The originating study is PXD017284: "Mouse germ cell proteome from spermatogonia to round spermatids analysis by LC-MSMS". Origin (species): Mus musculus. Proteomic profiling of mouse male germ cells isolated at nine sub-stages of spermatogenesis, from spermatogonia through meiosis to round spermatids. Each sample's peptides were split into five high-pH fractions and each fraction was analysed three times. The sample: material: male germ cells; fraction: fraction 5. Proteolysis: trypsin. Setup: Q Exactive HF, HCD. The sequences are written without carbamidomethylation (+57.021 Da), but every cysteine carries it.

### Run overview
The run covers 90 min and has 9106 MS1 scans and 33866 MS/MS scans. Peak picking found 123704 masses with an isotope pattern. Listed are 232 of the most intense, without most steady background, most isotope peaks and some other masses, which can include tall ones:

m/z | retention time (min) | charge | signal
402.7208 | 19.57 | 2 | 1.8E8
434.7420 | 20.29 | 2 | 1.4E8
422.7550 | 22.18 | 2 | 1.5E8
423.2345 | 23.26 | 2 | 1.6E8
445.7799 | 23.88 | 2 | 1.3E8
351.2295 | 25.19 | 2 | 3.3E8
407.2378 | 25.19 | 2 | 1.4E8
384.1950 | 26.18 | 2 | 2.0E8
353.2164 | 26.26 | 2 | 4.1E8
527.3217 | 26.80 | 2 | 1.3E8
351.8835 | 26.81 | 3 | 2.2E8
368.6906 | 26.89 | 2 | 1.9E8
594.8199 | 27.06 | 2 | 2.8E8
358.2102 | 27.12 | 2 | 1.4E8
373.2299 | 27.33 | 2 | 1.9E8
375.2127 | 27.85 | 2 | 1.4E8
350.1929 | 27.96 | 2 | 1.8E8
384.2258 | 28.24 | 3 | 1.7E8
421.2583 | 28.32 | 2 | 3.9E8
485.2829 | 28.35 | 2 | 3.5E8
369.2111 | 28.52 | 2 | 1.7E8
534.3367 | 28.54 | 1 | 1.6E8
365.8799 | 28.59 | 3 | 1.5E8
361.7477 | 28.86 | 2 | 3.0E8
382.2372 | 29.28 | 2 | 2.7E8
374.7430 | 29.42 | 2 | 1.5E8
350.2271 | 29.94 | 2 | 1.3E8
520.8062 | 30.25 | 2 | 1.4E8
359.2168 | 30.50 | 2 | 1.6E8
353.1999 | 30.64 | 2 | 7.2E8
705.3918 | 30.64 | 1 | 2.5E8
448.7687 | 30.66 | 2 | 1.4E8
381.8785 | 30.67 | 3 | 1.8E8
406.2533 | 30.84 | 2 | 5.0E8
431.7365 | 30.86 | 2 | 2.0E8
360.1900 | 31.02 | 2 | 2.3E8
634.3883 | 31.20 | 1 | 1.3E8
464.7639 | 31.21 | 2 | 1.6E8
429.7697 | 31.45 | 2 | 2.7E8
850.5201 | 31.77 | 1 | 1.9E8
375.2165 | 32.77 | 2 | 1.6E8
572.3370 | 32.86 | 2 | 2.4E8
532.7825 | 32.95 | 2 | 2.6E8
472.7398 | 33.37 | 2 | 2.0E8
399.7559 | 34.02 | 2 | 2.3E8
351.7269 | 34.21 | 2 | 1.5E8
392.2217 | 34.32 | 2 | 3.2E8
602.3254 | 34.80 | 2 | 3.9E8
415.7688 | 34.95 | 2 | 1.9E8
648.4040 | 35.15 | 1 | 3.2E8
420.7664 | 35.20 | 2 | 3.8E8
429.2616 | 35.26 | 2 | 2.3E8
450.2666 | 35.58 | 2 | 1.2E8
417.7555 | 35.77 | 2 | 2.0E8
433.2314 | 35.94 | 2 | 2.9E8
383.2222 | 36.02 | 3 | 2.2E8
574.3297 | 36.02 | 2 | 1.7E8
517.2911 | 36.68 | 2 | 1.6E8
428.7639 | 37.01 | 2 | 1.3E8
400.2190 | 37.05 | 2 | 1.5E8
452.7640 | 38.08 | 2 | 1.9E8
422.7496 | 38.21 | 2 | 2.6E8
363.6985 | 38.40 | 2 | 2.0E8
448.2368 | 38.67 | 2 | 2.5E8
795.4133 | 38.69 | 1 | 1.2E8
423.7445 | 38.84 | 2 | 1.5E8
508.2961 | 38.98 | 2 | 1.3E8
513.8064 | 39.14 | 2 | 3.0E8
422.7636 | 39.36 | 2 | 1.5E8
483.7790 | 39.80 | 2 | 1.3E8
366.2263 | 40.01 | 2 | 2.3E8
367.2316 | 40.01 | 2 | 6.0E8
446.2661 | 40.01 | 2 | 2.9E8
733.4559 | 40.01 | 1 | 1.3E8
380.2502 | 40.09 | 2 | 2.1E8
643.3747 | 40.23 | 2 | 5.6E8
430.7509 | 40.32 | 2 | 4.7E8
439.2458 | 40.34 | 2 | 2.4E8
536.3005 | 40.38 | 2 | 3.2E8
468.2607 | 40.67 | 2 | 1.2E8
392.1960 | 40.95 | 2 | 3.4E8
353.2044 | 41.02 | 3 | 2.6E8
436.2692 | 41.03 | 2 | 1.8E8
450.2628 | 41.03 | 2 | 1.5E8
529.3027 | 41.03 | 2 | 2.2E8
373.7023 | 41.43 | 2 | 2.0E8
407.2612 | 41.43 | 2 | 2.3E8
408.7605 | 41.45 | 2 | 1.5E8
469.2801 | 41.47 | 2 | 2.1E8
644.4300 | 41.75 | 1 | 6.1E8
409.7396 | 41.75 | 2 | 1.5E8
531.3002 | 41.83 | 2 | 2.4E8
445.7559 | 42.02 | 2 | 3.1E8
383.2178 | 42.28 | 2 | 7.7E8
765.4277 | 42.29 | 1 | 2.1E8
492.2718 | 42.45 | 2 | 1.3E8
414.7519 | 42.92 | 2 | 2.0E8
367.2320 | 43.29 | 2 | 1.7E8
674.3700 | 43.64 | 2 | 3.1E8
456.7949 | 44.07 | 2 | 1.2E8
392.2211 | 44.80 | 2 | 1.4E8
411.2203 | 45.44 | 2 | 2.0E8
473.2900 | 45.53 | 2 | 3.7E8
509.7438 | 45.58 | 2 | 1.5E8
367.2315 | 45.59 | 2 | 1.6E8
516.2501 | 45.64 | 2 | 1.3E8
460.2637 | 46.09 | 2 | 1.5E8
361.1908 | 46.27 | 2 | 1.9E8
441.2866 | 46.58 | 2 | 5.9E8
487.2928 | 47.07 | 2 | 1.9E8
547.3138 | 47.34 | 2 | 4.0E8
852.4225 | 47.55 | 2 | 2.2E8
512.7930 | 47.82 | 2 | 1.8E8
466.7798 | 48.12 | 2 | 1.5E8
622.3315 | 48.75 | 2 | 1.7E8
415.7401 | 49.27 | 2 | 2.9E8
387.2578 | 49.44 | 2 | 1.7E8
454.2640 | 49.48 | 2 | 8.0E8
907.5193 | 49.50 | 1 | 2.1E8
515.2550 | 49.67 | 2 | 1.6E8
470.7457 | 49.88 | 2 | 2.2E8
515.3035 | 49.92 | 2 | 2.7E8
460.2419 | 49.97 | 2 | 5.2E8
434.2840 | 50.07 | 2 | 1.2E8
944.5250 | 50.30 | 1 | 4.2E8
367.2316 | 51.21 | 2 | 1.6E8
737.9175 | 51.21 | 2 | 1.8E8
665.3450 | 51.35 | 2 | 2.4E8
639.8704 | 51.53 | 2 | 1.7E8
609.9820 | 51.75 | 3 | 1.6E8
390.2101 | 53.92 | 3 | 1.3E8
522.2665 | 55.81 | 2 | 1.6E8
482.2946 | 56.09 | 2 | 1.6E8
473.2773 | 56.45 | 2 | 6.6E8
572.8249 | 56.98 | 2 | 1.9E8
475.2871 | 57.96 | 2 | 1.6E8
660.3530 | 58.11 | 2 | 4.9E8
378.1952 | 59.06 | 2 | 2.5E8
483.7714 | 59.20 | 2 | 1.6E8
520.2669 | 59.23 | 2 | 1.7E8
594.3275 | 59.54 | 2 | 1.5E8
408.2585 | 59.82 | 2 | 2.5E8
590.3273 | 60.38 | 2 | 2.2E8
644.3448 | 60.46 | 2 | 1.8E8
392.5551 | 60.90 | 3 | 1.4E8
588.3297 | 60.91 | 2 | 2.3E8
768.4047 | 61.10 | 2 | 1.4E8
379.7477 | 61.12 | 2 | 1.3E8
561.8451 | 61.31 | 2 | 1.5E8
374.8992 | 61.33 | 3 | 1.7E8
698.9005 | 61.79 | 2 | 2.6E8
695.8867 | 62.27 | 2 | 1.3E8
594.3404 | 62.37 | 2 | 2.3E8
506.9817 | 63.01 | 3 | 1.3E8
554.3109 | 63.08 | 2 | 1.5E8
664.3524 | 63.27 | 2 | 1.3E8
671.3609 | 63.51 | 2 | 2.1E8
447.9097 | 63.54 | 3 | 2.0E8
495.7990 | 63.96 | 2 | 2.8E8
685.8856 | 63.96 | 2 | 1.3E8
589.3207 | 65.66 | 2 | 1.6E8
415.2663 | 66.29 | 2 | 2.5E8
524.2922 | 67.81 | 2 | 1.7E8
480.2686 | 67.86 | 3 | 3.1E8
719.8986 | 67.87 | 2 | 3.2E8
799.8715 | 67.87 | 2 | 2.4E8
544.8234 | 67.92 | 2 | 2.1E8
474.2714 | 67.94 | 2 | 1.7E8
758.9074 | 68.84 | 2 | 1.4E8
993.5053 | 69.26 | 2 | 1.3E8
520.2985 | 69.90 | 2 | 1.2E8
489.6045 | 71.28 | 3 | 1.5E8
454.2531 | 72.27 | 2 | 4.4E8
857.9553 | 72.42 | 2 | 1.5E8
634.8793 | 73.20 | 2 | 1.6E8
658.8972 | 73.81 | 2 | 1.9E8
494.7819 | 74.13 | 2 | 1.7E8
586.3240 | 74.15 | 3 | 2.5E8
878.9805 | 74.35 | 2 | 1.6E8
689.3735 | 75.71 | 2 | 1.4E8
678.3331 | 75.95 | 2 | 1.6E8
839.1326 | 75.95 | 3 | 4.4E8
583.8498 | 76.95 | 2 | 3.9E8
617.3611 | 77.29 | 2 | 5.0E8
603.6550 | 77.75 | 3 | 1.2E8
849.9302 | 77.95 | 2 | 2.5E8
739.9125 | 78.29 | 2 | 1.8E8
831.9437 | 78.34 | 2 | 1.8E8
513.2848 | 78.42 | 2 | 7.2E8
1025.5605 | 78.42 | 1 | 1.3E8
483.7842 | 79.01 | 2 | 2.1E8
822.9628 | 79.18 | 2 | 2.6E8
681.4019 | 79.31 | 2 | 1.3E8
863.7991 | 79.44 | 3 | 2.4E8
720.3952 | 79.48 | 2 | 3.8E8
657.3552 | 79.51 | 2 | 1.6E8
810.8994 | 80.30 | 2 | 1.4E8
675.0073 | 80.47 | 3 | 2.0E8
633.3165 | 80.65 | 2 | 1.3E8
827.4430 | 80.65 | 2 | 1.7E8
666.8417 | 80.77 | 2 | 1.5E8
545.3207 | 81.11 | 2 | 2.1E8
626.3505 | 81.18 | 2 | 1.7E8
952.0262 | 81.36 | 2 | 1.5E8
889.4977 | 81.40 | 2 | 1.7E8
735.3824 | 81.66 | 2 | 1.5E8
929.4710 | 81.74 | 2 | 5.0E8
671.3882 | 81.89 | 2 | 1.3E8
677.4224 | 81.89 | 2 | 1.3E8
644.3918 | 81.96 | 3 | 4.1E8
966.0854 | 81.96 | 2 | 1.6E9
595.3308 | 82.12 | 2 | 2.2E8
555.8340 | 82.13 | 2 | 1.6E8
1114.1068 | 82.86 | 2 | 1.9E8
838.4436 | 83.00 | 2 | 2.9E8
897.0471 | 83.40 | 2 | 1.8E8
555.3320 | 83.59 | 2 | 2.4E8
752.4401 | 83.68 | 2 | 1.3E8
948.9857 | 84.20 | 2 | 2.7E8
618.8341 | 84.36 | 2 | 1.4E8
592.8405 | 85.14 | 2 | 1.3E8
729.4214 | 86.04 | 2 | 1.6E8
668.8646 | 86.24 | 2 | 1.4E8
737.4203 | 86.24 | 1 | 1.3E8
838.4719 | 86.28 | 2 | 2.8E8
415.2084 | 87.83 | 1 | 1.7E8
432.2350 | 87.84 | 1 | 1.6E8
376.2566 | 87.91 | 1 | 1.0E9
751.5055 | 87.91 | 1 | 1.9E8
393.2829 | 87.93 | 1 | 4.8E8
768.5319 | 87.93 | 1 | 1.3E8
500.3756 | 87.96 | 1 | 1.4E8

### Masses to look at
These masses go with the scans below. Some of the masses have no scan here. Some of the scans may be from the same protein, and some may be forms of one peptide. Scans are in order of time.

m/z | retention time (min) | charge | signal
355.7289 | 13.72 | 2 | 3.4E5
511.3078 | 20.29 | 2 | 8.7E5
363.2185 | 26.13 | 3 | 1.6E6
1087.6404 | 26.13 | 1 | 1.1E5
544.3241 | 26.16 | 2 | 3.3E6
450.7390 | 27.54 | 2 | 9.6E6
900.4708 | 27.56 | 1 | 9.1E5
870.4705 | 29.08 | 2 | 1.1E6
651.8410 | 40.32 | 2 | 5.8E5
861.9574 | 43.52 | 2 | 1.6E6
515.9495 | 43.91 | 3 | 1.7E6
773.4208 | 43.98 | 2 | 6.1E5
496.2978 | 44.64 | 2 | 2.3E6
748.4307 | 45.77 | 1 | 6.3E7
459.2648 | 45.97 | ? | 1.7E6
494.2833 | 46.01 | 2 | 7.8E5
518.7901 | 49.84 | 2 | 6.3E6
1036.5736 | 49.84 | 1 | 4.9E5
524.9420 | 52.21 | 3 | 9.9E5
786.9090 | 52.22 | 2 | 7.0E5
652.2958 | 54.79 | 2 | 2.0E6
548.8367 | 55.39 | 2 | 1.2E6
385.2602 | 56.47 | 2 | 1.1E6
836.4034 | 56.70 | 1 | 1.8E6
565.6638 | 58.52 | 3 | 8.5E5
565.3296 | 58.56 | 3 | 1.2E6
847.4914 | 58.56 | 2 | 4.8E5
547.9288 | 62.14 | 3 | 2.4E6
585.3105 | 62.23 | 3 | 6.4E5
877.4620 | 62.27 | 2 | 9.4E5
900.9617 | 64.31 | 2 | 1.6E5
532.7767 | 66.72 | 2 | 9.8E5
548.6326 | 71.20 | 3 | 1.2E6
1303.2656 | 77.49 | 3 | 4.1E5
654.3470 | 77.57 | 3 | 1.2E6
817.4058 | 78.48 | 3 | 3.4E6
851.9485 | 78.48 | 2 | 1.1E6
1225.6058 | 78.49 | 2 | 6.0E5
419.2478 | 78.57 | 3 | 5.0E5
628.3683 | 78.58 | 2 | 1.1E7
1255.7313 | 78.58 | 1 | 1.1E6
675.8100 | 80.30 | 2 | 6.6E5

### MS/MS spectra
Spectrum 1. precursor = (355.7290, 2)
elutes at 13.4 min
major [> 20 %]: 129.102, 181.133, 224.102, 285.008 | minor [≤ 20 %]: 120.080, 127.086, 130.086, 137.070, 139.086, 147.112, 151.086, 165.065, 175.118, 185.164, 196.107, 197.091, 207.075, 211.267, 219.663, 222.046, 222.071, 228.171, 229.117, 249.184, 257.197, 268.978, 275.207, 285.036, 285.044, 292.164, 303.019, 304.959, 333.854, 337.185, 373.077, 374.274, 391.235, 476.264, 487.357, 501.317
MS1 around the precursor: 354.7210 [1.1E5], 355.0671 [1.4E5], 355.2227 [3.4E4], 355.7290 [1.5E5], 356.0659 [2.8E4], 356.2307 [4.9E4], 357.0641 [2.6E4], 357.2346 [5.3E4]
Hits: no peptide assigned

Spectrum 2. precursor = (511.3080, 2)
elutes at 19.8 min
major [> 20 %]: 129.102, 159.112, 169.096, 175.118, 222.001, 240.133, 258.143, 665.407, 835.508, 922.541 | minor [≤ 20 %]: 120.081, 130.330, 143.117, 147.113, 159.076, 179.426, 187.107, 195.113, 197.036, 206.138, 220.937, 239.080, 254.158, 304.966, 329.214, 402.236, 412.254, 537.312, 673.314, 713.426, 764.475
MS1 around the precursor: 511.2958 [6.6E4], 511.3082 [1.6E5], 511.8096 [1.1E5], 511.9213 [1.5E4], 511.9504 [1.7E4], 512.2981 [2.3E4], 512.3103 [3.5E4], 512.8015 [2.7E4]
Hits: {"VSAVPRPPAK": 0.99}
From: Translocating chain-associated membrane protein 2 (Tram2, Q924Z5)
Assigned peaks:
mz,ion
665.41,y(6)
240.13,b(3)-H2O
169.10,b(2)-H2O
835.51,y(8)
922.54,y(9)
129.10,y(1)-H2O
159.11,a(2)
258.14,b(3)
187.11,b(2)
764.48,y(7)
195.11,internal-PP
147.11,y(1)
412.25,y(4)
254.16,internal-PR
159.08,internal-SA

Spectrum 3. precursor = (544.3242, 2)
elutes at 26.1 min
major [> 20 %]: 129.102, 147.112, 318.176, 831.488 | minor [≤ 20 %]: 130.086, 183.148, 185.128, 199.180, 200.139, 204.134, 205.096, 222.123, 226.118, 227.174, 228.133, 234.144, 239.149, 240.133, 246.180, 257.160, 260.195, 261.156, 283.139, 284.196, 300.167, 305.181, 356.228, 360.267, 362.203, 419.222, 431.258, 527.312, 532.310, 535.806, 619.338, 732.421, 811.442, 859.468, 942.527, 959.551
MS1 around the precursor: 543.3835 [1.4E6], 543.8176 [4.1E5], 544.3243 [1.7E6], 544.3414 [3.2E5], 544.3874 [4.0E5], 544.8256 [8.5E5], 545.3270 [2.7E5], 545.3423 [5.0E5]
Hits: {"KQVLSLGGASK": 0.99}
From: Protein Jumonji (Jarid2, Q62315)
Assigned peaks:
mz,ion
129.10,y(1)-H2O
147.11,y(1)
831.49,y(9)
732.42,y(8)
619.34,y(7)
419.22,y(5)
240.13,b(2)-NH3
234.14,y(2)
959.55,y(10)
130.09,y(1)-NH3
532.31,y(6)
239.15,b(2)-H2O
228.13,internal-QV
942.53,y(10)-NH3
257.16,b(2)
362.20,y(4)
356.23,b(3)
535.81,precursor-NH3 2+
200.14,internal-QV-CO
305.18,y(3)

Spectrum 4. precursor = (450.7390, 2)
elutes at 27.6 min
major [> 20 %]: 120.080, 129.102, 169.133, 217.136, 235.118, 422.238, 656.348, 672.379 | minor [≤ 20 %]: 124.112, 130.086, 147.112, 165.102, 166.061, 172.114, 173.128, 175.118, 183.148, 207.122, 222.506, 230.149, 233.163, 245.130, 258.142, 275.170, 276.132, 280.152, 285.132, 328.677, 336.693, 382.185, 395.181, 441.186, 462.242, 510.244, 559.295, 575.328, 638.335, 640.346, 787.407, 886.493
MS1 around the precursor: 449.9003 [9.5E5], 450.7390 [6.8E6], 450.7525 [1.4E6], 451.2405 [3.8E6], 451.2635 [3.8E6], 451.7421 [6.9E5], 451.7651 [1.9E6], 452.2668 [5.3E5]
Hits: {"IMPHFQK": 0.99}
From: Protein disulfide-isomerase A5 (Pdia5, Q921X9)
Assigned peaks:
mz,ion
129.10,y(1)-H2O
217.14,a(2)
656.35,y(5)
422.24,y(3)
120.08,immonium F
559.30,y(4)
328.68,y(5) 2+
382.19,internal-PHF
147.11,y(1)
280.15,y(4) 2+
510.24,internal-PHFQ
130.09,y(1)-NH3
258.14,y(2)-NH3
245.13,b(2)
275.17,y(2)

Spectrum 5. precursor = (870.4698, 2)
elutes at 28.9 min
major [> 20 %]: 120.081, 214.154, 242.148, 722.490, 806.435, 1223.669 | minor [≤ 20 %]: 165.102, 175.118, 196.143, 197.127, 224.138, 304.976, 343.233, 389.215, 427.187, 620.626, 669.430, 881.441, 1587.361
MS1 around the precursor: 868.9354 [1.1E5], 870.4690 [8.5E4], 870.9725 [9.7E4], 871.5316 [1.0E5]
Hits: {"QIFQPSNQQPTKPVK": 0.90}
From: Zinc finger MYM-type protein 2 (Zmym2, Q9CU65) (or a close relative)
Assigned peaks:
mz,ion
1223.67,y(11)
806.44,y(14) 2+
120.08,immonium F
242.15,b(2)
214.15,a(2)
343.23,y(3)
197.13,internal-PV
669.43,y(6)
389.22,b(3)
224.14,b(2)-H2O

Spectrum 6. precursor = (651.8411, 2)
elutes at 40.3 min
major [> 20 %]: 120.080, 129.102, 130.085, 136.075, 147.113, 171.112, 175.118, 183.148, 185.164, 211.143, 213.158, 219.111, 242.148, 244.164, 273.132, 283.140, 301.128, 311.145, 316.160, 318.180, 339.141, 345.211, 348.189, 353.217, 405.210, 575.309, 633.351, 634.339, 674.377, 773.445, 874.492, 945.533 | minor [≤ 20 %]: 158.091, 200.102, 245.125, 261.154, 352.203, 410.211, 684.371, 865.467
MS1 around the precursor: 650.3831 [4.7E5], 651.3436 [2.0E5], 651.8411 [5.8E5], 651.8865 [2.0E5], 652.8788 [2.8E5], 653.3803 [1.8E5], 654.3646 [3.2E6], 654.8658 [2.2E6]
Hits: {"GSGHVTVFGLSNK": 0.90}
From: Cysteine-rich hydrophobic domain-containing protein 2 (Chic2, Q9D9G3)
Assigned peaks:
mz,ion
129.10,y(1)-H2O
147.11,y(1)
339.14,b(4)
130.09,y(1)-NH3
311.15,a(4)
348.19,y(3)
120.08,immonium F
261.15,y(2)
865.47,y(8)

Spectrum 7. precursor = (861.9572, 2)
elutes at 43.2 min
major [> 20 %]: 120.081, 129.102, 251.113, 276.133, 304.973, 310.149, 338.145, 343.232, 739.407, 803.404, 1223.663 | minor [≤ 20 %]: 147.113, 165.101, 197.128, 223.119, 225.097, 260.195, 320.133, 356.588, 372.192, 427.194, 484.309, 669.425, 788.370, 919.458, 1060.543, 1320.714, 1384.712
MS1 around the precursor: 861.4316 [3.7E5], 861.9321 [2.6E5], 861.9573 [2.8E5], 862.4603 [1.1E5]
Relative to scan 5, this peptide measures about 17.03 Da lighter. Shared peaks include scan 5's y(3), y(6) and y(11). Shifted by that mass: scan 5's b(3) to 372.19.
Hits: {"[Gln->pyro-Glu]-QIFQPSNQQPTKPVK": 0.90}
From: Zinc finger MYM-type protein 2 (Zmym2, Q9CU65) (or a close relative)
Assigned peaks:
mz,ion
120.08,immonium F
1223.66,y(11)
129.10,y(1)-H2O
343.23,y(3)
147.11,y(1)
197.13,a(2)
669.43,y(6)
372.19,b(3)
427.19,internal-QPSN

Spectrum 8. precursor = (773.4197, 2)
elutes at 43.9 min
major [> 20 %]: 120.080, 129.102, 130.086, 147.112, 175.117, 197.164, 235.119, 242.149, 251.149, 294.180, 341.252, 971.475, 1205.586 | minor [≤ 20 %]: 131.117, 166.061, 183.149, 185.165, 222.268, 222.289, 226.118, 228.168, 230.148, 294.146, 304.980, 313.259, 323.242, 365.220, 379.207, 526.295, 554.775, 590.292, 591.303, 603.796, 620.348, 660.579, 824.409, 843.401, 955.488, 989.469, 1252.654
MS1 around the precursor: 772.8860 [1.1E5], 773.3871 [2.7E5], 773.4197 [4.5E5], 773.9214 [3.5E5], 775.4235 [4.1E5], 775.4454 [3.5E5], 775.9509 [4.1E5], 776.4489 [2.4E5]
Hits: {"KVIPHFTATADAFK": 0.99}
From: Protein disulfide-isomerase A5 (Pdia5, Q921X9)
Assigned peaks:
mz,ion
129.10,y(1)-H2O
1205.59,y(11)
147.11,y(1)
235.12,internal-PH
120.08,immonium F
341.25,b(3)
971.48,y(9)
130.09,y(1)-NH3
294.18,y(2)
824.41,y(8)
323.24,b(3)-H2O
313.26,a(3)
554.78,y(10) 2+
591.30,b(11) 2+
1252.65,b(12)
365.22,y(3)
228.17,b(2)

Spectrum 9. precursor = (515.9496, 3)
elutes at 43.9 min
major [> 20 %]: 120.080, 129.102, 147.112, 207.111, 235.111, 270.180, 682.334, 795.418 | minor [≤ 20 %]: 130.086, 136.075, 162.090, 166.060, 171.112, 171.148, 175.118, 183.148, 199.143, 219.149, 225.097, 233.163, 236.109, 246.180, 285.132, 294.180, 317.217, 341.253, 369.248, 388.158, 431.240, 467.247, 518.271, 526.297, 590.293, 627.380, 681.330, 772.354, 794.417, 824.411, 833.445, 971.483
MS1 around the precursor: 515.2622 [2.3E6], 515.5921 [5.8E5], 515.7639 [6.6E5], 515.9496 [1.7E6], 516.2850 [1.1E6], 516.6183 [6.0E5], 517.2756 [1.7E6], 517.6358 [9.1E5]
The same neutral mass as scan 8, in a different charge state and at about the same time. The peaks in common include that scan's b(3), y(1), y(2), y(8) and y(9).
Hits: {"KVIPHFTATADAFK": 0.90}
From: Protein disulfide-isomerase A5 (Pdia5, Q921X9)
Assigned peaks:
mz,ion
120.08,immonium F
129.10,y(1)-H2O
147.11,y(1)
130.09,y(1)-NH3
294.18,y(2)
341.25,b(3)
824.41,y(8)
971.48,y(9)

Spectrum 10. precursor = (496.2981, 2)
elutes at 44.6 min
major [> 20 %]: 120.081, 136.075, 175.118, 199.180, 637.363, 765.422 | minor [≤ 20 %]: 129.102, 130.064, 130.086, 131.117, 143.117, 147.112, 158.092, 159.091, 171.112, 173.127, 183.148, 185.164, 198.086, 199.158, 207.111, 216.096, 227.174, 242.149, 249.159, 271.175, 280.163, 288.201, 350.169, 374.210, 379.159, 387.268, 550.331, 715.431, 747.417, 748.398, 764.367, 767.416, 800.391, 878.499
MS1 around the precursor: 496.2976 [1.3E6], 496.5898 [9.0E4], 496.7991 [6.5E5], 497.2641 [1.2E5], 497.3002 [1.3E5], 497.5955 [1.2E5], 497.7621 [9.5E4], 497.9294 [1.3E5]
Hits: {"IIQSYVLR": 0.99}
From: Coiled-coil domain-containing protein 186 (Ccdc186, Q8C9S4)
Assigned peaks:
mz,ion
765.42,y(6)
199.18,a(2)
637.36,y(5)
175.12,y(1)
136.08,immonium Y
878.50,y(7)
748.40,y(6)-NH3
288.20,y(2)
227.17,b(2)
550.33,y(4)
747.42,y(6)-H2O
387.27,y(3)
271.18,y(2)-NH3
374.21,y(6)-H2O 2+
158.09,y(1)-NH3
242.15,internal-IQ
379.16,internal-QSY
216.10,internal-QS
198.09,internal-QS-H2O
350.17,internal-SYV

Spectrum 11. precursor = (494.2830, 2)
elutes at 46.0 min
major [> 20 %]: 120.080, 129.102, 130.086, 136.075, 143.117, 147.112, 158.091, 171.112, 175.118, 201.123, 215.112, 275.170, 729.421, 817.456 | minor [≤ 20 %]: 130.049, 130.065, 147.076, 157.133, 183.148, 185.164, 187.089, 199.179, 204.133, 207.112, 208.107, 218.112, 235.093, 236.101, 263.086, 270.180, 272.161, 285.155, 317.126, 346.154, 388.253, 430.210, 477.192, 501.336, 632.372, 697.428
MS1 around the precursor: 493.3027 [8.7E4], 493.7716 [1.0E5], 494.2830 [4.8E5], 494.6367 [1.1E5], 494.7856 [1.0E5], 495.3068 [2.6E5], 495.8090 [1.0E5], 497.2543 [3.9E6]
Hits: {"AVNAMILAGK": 0.99}
From: BAR/IMD domain-containing adapter protein 2-like 1 (Baiap2l1, Q9DBJ3)
Assigned peaks:
mz,ion
129.10,y(1)-H2O
143.12,a(2)
147.11,y(1)
171.11,b(2)
130.09,y(1)-NH3
275.17,y(3)
817.46,y(8)
204.13,y(2)
388.25,y(4)
317.13,internal-NAM
632.37,y(6)
430.21,internal-NAMI
501.34,y(5)
285.16,b(3)

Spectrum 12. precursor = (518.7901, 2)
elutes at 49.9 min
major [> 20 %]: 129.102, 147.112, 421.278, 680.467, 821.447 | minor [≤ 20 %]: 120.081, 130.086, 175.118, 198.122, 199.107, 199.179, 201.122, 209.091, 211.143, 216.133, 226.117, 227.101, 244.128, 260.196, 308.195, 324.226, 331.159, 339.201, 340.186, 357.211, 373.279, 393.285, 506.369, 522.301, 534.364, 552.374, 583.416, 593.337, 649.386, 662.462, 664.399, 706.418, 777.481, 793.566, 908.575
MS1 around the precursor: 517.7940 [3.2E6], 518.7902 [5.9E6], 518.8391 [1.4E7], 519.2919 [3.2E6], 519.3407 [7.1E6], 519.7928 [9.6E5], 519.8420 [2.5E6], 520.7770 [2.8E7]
Hits: {"SKDIASLFR": 0.99}
From: Phosphoinositide 3-kinase regulatory subunit 4 (Pik3r4, Q8VD65)
Assigned peaks:
mz,ion
821.45,y(7)
593.34,y(5)
706.42,y(6)
216.13,b(2)
331.16,b(3)
175.12,y(1)
199.11,b(2)-NH3
522.30,y(4)
120.08,immonium F
198.12,b(2)-H2O
Probably mixed in: KDLPPLLLK, 2+, precursor 518.84. Ions: y(1) 147.11, b(2) 244.13, y(2) 260.20, b(3) 357.21, y(3) 373.28, y(5) 583.42, b(6) 664.40, y(6) 680.47, b(7) 777.48, y(8) 908.58

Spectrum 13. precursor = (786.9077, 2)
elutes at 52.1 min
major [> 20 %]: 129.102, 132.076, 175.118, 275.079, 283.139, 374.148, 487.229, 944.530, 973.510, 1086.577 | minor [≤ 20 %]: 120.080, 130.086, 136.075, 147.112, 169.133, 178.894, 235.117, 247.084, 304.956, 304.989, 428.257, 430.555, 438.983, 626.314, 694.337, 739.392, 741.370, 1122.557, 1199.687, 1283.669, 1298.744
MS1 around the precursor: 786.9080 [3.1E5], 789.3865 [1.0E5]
Hits: {"NCVILPHIGSATYK": 0.99}
From: Glyoxylate reductase/hydroxypyruvate reductase (Grhpr, Q91Z53)
Assigned peaks:
mz,ion
374.15,b(3)
275.08,b(2)
973.51,y(9)
1086.58,y(10)
129.10,y(1)-H2O
487.23,b(4)
1199.69,y(11)
136.08,immonium Y
626.31,y(6)
739.39,y(7)
147.11,y(1)
1298.74,y(12)
247.08,a(2)
130.09,y(1)-NH3
235.12,internal-PH

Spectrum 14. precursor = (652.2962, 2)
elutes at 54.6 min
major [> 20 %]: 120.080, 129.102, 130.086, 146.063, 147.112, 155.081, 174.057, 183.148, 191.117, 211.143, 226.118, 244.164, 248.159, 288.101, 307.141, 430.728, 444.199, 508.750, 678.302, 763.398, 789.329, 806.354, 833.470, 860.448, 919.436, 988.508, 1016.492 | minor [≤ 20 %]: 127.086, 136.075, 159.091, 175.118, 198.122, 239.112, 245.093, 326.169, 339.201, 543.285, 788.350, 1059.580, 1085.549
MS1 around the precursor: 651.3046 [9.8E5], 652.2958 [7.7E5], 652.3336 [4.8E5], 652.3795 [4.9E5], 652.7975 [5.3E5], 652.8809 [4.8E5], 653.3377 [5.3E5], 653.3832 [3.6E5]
Hits: {"[Acetyl]-MNPIQSFHCK": 0.99}
From: SKA complex subunit 3 (Ska3, Q8C263)
Assigned peaks:
mz,ion
129.10,y(1)-H2O
120.08,immonium F
147.11,y(1)
1016.49,y(8)
174.06,b(1)
146.06,a(1)
288.10,b(2)
678.30,y(5)
130.09,y(1)-NH3
307.14,y(2)
806.35,y(6)
789.33,y(6)-NH3
508.75,y(8) 2+
919.44,y(7)
444.20,y(3)
339.20,internal-PIQ
788.35,y(6)-H2O

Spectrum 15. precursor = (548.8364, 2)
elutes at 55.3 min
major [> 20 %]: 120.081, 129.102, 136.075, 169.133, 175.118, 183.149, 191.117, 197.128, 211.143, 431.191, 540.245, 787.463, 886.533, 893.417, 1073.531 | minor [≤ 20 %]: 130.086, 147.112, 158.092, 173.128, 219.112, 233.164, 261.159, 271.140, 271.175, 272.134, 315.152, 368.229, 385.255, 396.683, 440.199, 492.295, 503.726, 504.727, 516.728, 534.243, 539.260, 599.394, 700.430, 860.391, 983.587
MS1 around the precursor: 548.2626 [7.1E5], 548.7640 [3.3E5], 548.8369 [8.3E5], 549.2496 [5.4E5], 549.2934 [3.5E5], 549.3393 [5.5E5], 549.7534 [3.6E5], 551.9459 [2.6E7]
Hits: {"LPVSTTLPIR": 0.99}
From: F-box and WD-40 domain protein 17 (Fbxw17, Q8CFE8)
Assigned peaks:
mz,ion
787.46,y(7)
175.12,y(1)
169.13,internal-PV-CO
886.53,y(8)
211.14,b(2)
183.15,a(2)
197.13,internal-PV
700.43,y(6)
385.26,y(3)
158.09,y(1)-NH3
983.59,y(9)
368.23,y(3)-NH3
492.30,y(9) 2+
271.18,y(2)-NH3

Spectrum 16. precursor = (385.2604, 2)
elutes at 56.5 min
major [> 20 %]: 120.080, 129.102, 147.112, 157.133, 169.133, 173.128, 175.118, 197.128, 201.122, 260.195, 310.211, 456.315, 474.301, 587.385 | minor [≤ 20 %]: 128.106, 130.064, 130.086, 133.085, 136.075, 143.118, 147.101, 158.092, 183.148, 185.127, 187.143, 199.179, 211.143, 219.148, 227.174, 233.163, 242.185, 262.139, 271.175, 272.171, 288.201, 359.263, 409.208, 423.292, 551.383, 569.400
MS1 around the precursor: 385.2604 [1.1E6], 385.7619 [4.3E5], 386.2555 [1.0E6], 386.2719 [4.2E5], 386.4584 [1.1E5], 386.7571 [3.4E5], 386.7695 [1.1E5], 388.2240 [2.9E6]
Hits: {"SLIPVIK": 0.90}
From: Bridge-like lipid transfer protein family member 1 (Bltp1, A2AAE1)
Assigned peaks:
mz,ion
173.13,a(2)
456.32,y(4)
201.12,b(2)
260.20,y(2)
147.11,y(1)
129.10,y(1)-H2O
310.21,internal-IPV
569.40,y(5)
130.09,y(1)-NH3
359.26,y(3)
242.19,y(2)-H2O
423.29,internal-LIPV

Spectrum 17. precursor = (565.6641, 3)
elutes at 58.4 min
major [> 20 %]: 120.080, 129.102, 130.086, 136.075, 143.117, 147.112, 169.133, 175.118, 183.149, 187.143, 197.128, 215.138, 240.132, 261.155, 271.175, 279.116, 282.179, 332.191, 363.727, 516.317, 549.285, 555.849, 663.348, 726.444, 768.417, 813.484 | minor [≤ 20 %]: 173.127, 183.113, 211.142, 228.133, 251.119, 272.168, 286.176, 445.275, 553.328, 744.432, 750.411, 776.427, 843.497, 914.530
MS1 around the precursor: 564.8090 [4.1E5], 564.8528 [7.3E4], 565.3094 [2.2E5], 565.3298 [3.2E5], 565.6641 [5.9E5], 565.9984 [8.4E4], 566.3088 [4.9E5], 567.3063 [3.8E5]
Hits: {"KEPVVGGTLSPLALANK via the M+1 peak": 0.99}
From: Period circadian protein homolog 1 (Per1, O35973)
Assigned peaks:
mz,ion
129.10,y(1)-H2O
147.11,y(1)
726.44,y(7)
130.09,y(1)-NH3
516.32,y(5)
240.13,b(2)-H2O
282.18,internal-PLA
363.73,y(7) 2+
261.16,y(2)
332.19,y(3)
768.42,b(8)
813.48,y(8)
750.41,b(8)-H2O
445.28,y(4)
553.33,b(5)

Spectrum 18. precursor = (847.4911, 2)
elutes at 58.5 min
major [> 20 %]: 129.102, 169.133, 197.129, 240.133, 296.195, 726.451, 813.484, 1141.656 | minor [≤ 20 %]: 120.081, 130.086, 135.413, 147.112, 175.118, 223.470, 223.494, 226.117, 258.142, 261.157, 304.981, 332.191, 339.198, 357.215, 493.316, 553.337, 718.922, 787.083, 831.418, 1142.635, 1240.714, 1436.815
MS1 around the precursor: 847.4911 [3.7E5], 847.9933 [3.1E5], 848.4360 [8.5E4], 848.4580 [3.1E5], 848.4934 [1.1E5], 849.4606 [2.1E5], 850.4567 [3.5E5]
Hits: {"KEPVVGGTLSPLALANK": 0.99}
From: Period circadian protein homolog 1 (Per1, O35973)
Assigned peaks:
mz,ion
129.10,y(1)-H2O
1141.66,y(12)
726.45,y(7)
813.48,y(8)
240.13,b(2)-H2O
296.20,internal-PVV
332.19,y(3)
1240.71,y(13)
258.14,b(2)
553.34,b(5)
718.92,y(15) 2+
147.11,y(1)
261.16,y(2)
130.09,y(1)-NH3

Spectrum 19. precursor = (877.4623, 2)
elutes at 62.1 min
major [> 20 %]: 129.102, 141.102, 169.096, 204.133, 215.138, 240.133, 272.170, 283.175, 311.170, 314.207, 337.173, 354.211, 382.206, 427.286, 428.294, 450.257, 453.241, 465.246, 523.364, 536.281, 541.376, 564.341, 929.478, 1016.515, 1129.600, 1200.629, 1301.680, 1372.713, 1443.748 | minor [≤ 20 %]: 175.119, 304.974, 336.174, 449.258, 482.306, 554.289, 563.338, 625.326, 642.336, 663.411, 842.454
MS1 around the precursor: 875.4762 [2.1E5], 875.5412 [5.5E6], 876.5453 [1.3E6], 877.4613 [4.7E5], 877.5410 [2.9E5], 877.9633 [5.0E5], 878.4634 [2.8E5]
Hits: {"APAAAATALSSSICPLPR": 0.99}
From: Doublesex- and mab-3-related transcription factor B1 (Dmrtb1, A2A9I7)
Assigned peaks:
mz,ion
311.17,b(4)
240.13,b(3)
1016.52,y(9)
1301.68,y(12)
1129.60,y(10)
382.21,b(5)
169.10,b(2)
1372.71,y(13)
1200.63,y(11)
1443.75,y(14)
283.18,a(4)
929.48,y(8)
354.21,a(5)
536.28,b(7)-H2O
141.10,a(2)
453.24,b(6)
272.17,y(2)
642.34,y(5)
482.31,y(4)
175.12,y(1)
554.29,b(7)
842.45,y(7)
625.33,b(8)

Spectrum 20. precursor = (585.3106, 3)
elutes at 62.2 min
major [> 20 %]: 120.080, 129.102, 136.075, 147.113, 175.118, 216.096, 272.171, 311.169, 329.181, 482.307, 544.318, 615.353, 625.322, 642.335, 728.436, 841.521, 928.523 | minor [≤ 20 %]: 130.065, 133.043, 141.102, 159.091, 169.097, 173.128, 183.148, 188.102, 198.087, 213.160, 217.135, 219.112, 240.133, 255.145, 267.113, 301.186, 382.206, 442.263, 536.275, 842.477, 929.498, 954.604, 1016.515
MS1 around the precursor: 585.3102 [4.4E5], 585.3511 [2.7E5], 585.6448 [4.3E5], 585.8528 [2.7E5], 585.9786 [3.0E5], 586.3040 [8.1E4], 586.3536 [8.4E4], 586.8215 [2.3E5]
Same neutral mass as scan 19, in a different charge state and at about the same time. Shared peaks include that scan's b(4), b(5), b(8), y(1), y(2), y(4), y(5) and y(9).
Hits: {"APAAAATALSSSICPLPR": 0.99}
From: Doublesex- and mab-3-related transcription factor B1 (Dmrtb1, A2A9I7)
Assigned peaks:
mz,ion
482.31,y(4)
642.34,y(5)
175.12,y(1)
311.17,b(4)
625.32,b(8)
272.17,y(2)
255.15,y(2)-NH3
240.13,b(3)
141.10,a(2)
382.21,b(5)
536.28,b(7)-H2O
133.04,immonium C(cam)
169.10,b(2)
1016.52,y(9)

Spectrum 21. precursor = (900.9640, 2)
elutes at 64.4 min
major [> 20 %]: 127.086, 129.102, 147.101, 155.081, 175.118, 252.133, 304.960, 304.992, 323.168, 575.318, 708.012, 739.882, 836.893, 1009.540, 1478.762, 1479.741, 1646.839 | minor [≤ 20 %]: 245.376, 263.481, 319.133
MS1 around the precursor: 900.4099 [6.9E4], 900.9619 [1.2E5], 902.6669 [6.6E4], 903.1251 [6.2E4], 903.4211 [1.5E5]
Hits: {"GPPAPPSSTPAGVYTVFR": 0.90}
From: Trinucleotide repeat-containing gene 18 protein (Tnrc18, Q80WC3)
Assigned peaks:
mz,ion
739.88,y(14) 2+
1478.76,y(14)
1479.74,b(16)
155.08,b(2)
252.13,b(3)
127.09,a(2)
1646.84,y(16)
175.12,y(1)
1009.54,y(9)
323.17,b(4)

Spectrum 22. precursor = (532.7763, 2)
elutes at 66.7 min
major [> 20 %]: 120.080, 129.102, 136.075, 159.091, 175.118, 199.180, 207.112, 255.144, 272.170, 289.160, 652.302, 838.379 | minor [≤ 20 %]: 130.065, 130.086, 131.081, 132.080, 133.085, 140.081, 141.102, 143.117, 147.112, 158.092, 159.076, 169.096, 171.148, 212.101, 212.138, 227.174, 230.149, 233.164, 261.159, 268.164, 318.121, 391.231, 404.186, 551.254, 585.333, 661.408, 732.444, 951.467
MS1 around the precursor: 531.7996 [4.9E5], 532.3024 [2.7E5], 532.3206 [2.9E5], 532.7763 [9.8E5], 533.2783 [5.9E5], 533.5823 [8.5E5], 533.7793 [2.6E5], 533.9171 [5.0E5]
Hits: {"ILWTFDNR": 0.99}
From: Ferredoxin-fold anticodon-binding domain-containing protein 1 homolog (Fdxacb1, Q3UY23)
Assigned peaks:
mz,ion
120.08,immonium F
838.38,y(6)
159.09,immonium W
175.12,y(1)
199.18,a(2)
289.16,y(2)
652.30,y(5)
551.25,y(4)
158.09,y(1)-NH3
227.17,b(2)
951.47,y(7)
404.19,y(3)

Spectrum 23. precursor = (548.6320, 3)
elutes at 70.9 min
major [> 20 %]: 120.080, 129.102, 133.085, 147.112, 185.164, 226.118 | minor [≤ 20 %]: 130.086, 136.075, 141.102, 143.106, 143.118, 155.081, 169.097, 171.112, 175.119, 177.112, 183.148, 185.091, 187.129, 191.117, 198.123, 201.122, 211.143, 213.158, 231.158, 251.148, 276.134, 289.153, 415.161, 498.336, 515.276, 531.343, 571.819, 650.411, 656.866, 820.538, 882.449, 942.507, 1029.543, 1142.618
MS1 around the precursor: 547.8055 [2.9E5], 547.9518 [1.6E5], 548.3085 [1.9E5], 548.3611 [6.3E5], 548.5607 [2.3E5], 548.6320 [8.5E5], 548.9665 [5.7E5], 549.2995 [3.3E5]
Hits: {"[Acetyl]-AAFGILSYEHRPLK": 0.99}
From: Mediator of RNA polymerase II transcription subunit 12 (Med12, A2AGH6)
Assigned peaks:
mz,ion
120.08,immonium F
129.10,y(1)-H2O
147.11,y(1)
1029.54,y(8)
136.08,immonium Y
656.87,y(11) 2+
571.82,y(9) 2+
130.09,y(1)-NH3
185.09,b(2)
650.41,y(5)
942.51,y(7)
276.13,internal-AFG
1142.62,y(9)
515.28,y(8) 2+

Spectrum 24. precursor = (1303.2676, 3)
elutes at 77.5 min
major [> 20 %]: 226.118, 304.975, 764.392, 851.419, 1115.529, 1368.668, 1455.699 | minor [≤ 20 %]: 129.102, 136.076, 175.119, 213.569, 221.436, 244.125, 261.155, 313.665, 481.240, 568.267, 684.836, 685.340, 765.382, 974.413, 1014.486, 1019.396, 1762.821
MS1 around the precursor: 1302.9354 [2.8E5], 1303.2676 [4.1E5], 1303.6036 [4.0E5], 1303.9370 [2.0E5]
Hits: {"FATSCMTGYSPQLQGLSSGGLGSYSPGVTYSPVSGYNK via the M+2 peak": 0.90}
From: Transmembrane protein 209 (Tmem209, Q8BRG8)
Assigned peaks:
mz,ion
1368.67,y(13)
764.39,y(7)
1115.53,y(10)
851.42,y(8)
1455.70,y(14)
226.12,internal-PQ
568.27,y(5)
1014.49,y(9)
481.24,y(4)
1019.40,b(9)
1762.82,y(17)
261.16,y(2)
136.08,immonium Y
685.34,y(13) 2+ M+1
129.10,y(1)-H2O
684.84,y(13) 2+
244.13,y(2)-NH3

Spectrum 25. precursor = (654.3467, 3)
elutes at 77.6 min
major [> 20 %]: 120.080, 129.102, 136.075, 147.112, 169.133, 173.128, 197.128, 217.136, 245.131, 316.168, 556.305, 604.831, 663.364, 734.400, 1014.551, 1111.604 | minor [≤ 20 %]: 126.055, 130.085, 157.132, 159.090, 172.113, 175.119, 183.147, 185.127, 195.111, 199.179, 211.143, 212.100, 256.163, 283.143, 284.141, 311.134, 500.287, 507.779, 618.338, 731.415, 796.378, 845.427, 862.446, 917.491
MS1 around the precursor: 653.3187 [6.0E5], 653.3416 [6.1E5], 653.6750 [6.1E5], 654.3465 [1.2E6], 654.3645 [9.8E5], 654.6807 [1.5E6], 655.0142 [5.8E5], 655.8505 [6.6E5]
Hits: {"MLALALAESAQQASSQTLK": 0.90}
From: Rho GTPase-activating protein 32 (Arhgap32, Q811P8)
Assigned peaks:
mz,ion
217.14,a(2)
129.10,y(1)-H2O
734.40,y(7)
316.17,b(3)
245.13,b(2)
663.36,y(6)
147.11,y(1)
500.29,b(5)
130.09,y(1)-NH3
256.16,internal-ALA
845.43,y(8)-NH3
Probably mixed in: VPPPWLIAMQR, 2+, precursor 654.36. Ions: y(1) 175.12, b(2) 197.13, y(5) 618.34, y(6) 731.42, y(8) 1014.55, y(9) 1111.60

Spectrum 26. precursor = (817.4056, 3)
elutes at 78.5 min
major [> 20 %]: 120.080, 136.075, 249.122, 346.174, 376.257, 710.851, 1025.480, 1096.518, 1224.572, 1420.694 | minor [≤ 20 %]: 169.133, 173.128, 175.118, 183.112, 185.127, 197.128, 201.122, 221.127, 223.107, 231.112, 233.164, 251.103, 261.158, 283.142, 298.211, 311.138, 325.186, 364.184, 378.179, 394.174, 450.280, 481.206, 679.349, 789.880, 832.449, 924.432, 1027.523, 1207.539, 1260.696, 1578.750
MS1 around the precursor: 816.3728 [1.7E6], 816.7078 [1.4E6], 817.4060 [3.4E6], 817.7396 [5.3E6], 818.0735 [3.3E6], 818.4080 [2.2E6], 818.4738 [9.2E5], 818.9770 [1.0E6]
Hits: {"ISYFTFIGTPVQATNMNDFKR": 0.99}
From: Thioredoxin-like protein 1 (Txnl1, Q8CDN6)
Assigned peaks:
mz,ion
136.08,immonium Y
1420.69,y(12)
120.08,immonium F
1096.52,y(9)
710.85,y(12) 2+
346.17,b(3)-H2O
1025.48,y(8)
1224.57,y(10)
249.12,internal-FT
169.13,internal-PV-CO
175.12,y(1)
283.14,internal-YF-CO
233.16,internal-FI-CO
325.19,internal-PVQ
201.12,b(2)
450.28,y(3)
221.13,internal-FT-CO
1578.75,y(14)
197.13,internal-PV
924.43,y(7)
173.13,a(2)
223.11,internal-SY-CO
231.11,internal-FT-H2O
311.14,internal-YF
1207.54,y(10)-NH3
251.10,internal-SY
679.35,y(5)
261.16,internal-FI
789.88,y(14) 2+
364.18,b(3)
183.11,b(2)-H2O

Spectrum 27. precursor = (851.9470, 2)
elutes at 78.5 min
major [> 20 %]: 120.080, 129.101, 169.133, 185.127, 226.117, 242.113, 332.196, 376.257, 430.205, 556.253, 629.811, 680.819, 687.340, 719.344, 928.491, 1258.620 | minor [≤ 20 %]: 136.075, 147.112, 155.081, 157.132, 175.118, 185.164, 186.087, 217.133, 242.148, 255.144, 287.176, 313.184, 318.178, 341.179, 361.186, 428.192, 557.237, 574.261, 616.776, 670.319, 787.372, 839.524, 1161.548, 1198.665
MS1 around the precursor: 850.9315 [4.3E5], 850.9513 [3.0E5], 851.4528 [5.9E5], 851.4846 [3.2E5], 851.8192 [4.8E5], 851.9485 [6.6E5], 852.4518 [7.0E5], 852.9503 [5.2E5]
Hits: {"ALFLPPMTLPPHGPASG": 0.80}
From: Protein C10 (Grcc10, O35127), if the peptide is right
Assigned peaks:
mz,ion
120.08,immonium F
719.34,y(8)
332.20,b(3)
1258.62,y(13)
185.13,b(2)
629.81,y(13) 2+
226.12,internal-GPA
157.13,a(2)
155.08,internal-GP

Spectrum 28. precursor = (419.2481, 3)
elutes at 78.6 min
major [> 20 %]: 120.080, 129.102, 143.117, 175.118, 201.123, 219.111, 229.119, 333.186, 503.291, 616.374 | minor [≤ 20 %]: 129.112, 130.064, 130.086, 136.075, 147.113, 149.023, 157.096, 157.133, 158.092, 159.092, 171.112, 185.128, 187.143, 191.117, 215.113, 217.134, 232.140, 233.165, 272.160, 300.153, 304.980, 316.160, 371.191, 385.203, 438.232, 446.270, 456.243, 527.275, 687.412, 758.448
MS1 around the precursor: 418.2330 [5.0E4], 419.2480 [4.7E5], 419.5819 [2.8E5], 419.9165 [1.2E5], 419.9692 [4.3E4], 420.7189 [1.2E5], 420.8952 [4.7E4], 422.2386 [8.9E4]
Hits: {"GVIDLAALGITGR": 0.99}
From: Phosphoinositide 3-kinase regulatory subunit 4 (Pik3r4, Q8VD65)
Assigned peaks:
mz,ion
503.29,y(5)
129.10,a(2)
333.19,y(3)
201.12,internal-ID-CO
175.12,y(1)
229.12,internal-ID
143.12,internal-LG-CO
616.37,y(6)
300.15,internal-DLA
687.41,y(7)
157.10,b(2)
158.09,y(1)-NH3
157.13,internal-LA-CO
272.16,internal-GIT
446.27,y(4)
371.19,internal-DLAA
316.16,y(3)-NH3
232.14,y(2)
758.45,y(8)
171.11,internal-LG
215.11,y(2)-NH3
185.13,internal-LA
129.11,immonium R
385.20,b(4)

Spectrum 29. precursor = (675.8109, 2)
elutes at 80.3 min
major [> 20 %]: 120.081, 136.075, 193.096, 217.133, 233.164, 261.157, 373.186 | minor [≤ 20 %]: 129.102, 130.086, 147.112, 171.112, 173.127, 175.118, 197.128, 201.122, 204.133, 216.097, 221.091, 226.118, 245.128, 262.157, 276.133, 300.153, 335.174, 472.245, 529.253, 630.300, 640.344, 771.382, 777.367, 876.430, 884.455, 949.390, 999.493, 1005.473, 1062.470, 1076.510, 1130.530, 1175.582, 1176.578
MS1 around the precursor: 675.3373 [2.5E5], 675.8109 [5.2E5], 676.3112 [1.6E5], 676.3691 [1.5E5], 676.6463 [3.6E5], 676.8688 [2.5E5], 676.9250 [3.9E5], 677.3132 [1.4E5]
Hits: not identified

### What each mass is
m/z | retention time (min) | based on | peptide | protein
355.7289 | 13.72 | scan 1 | unknown | -
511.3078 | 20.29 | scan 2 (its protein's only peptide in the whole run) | VSAVPRPPAK | Tram2 (rests on one peptide)
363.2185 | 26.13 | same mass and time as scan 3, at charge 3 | KQVLSLGGASK | Jarid2
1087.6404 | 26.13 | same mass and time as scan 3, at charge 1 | KQVLSLGGASK | Jarid2
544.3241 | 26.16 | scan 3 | KQVLSLGGASK | Jarid2
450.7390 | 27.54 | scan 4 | IMPHFQK | Pdia5
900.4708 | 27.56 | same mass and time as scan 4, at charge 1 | IMPHFQK | Pdia5
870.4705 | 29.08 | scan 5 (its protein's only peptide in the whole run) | QIFQPSNQQPTKPVK | Zmym2 (or a close relative) (rests on one peptide)
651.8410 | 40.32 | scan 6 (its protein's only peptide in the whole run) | GSGHVTVFGLSNK | Chic2 (rests on one peptide)
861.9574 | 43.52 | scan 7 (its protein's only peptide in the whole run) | [Gln->pyro-Glu]-QIFQPSNQQPTKPVK | Zmym2 (or a close relative) (rests on one peptide)
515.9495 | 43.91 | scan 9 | KVIPHFTATADAFK | Pdia5
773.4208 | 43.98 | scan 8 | KVIPHFTATADAFK | Pdia5
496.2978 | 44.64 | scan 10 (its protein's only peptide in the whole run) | IIQSYVLR | Ccdc186 (rests on one peptide)
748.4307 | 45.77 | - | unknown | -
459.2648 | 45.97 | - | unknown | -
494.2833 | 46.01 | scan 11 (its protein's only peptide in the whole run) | AVNAMILAGK | Baiap2l1 (rests on one peptide)
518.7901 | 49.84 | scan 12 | SKDIASLFR | Pik3r4
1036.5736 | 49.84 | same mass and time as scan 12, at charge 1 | SKDIASLFR | Pik3r4
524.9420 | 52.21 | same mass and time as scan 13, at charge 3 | NCVILPHIGSATYK | Grhpr
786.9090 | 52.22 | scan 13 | NCVILPHIGSATYK | Grhpr
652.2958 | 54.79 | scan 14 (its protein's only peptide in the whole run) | [Acetyl]-MNPIQSFHCK | Ska3 (rests on one peptide)
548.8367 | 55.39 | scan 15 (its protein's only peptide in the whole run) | LPVSTTLPIR | Fbxw17 (rests on one peptide)
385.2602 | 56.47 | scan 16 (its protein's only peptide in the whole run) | SLIPVIK | Bltp1 (rests on one peptide)
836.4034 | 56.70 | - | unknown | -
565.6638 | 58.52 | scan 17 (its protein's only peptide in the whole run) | KEPVVGGTLSPLALANK via the M+1 peak | Per1 (rests on one peptide)
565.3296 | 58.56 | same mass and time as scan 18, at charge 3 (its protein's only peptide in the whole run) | KEPVVGGTLSPLALANK | Per1 (rests on one peptide)
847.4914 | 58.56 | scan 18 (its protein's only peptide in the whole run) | KEPVVGGTLSPLALANK | Per1 (rests on one peptide)
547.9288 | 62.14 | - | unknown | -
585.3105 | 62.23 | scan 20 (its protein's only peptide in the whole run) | APAAAATALSSSICPLPR | Dmrtb1 (rests on one peptide)
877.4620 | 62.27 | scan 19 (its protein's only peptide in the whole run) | APAAAATALSSSICPLPR | Dmrtb1 (rests on one peptide)
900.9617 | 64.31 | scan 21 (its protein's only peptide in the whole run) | GPPAPPSSTPAGVYTVFR | Tnrc18 (rests on one peptide)
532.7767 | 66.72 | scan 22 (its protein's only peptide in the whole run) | ILWTFDNR | Fdxacb1 (rests on one peptide)
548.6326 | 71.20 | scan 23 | [Acetyl]-AAFGILSYEHRPLK | Med12
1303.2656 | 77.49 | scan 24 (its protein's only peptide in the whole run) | FATSCMTGYSPQLQGLSSGGLGSYSPGVTYSPVSGYNK via the M+2 peak | Tmem209 (rests on one peptide)
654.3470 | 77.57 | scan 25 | MLALALAESAQQASSQTLK | Arhgap32
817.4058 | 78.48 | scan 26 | ISYFTFIGTPVQATNMNDFKR | Txnl1
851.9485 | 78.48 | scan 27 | ALFLPPMTLPPHGPASG (uncertain) | Grcc10, if the peptide is right
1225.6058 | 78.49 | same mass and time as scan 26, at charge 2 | ISYFTFIGTPVQATNMNDFKR | Txnl1
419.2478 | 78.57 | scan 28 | GVIDLAALGITGR | Pik3r4
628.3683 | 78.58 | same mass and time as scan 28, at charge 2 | GVIDLAALGITGR | Pik3r4
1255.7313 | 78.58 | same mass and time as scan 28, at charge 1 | GVIDLAALGITGR | Pik3r4
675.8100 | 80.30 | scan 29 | unknown | -

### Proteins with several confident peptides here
- Scans 4, 8 and 9: 2 peptides of Protein disulfide-isomerase A5 (Pdia5, Q921X9). These scans cover residues 186-192 and 429-442 of its 517 residues.
- Scans 12 and 28: 2 peptides of Phosphoinositide 3-kinase regulatory subunit 4 (Pik3r4, Q8VD65). These scans cover residues 735-743 and 817-829 of its 1358 residues.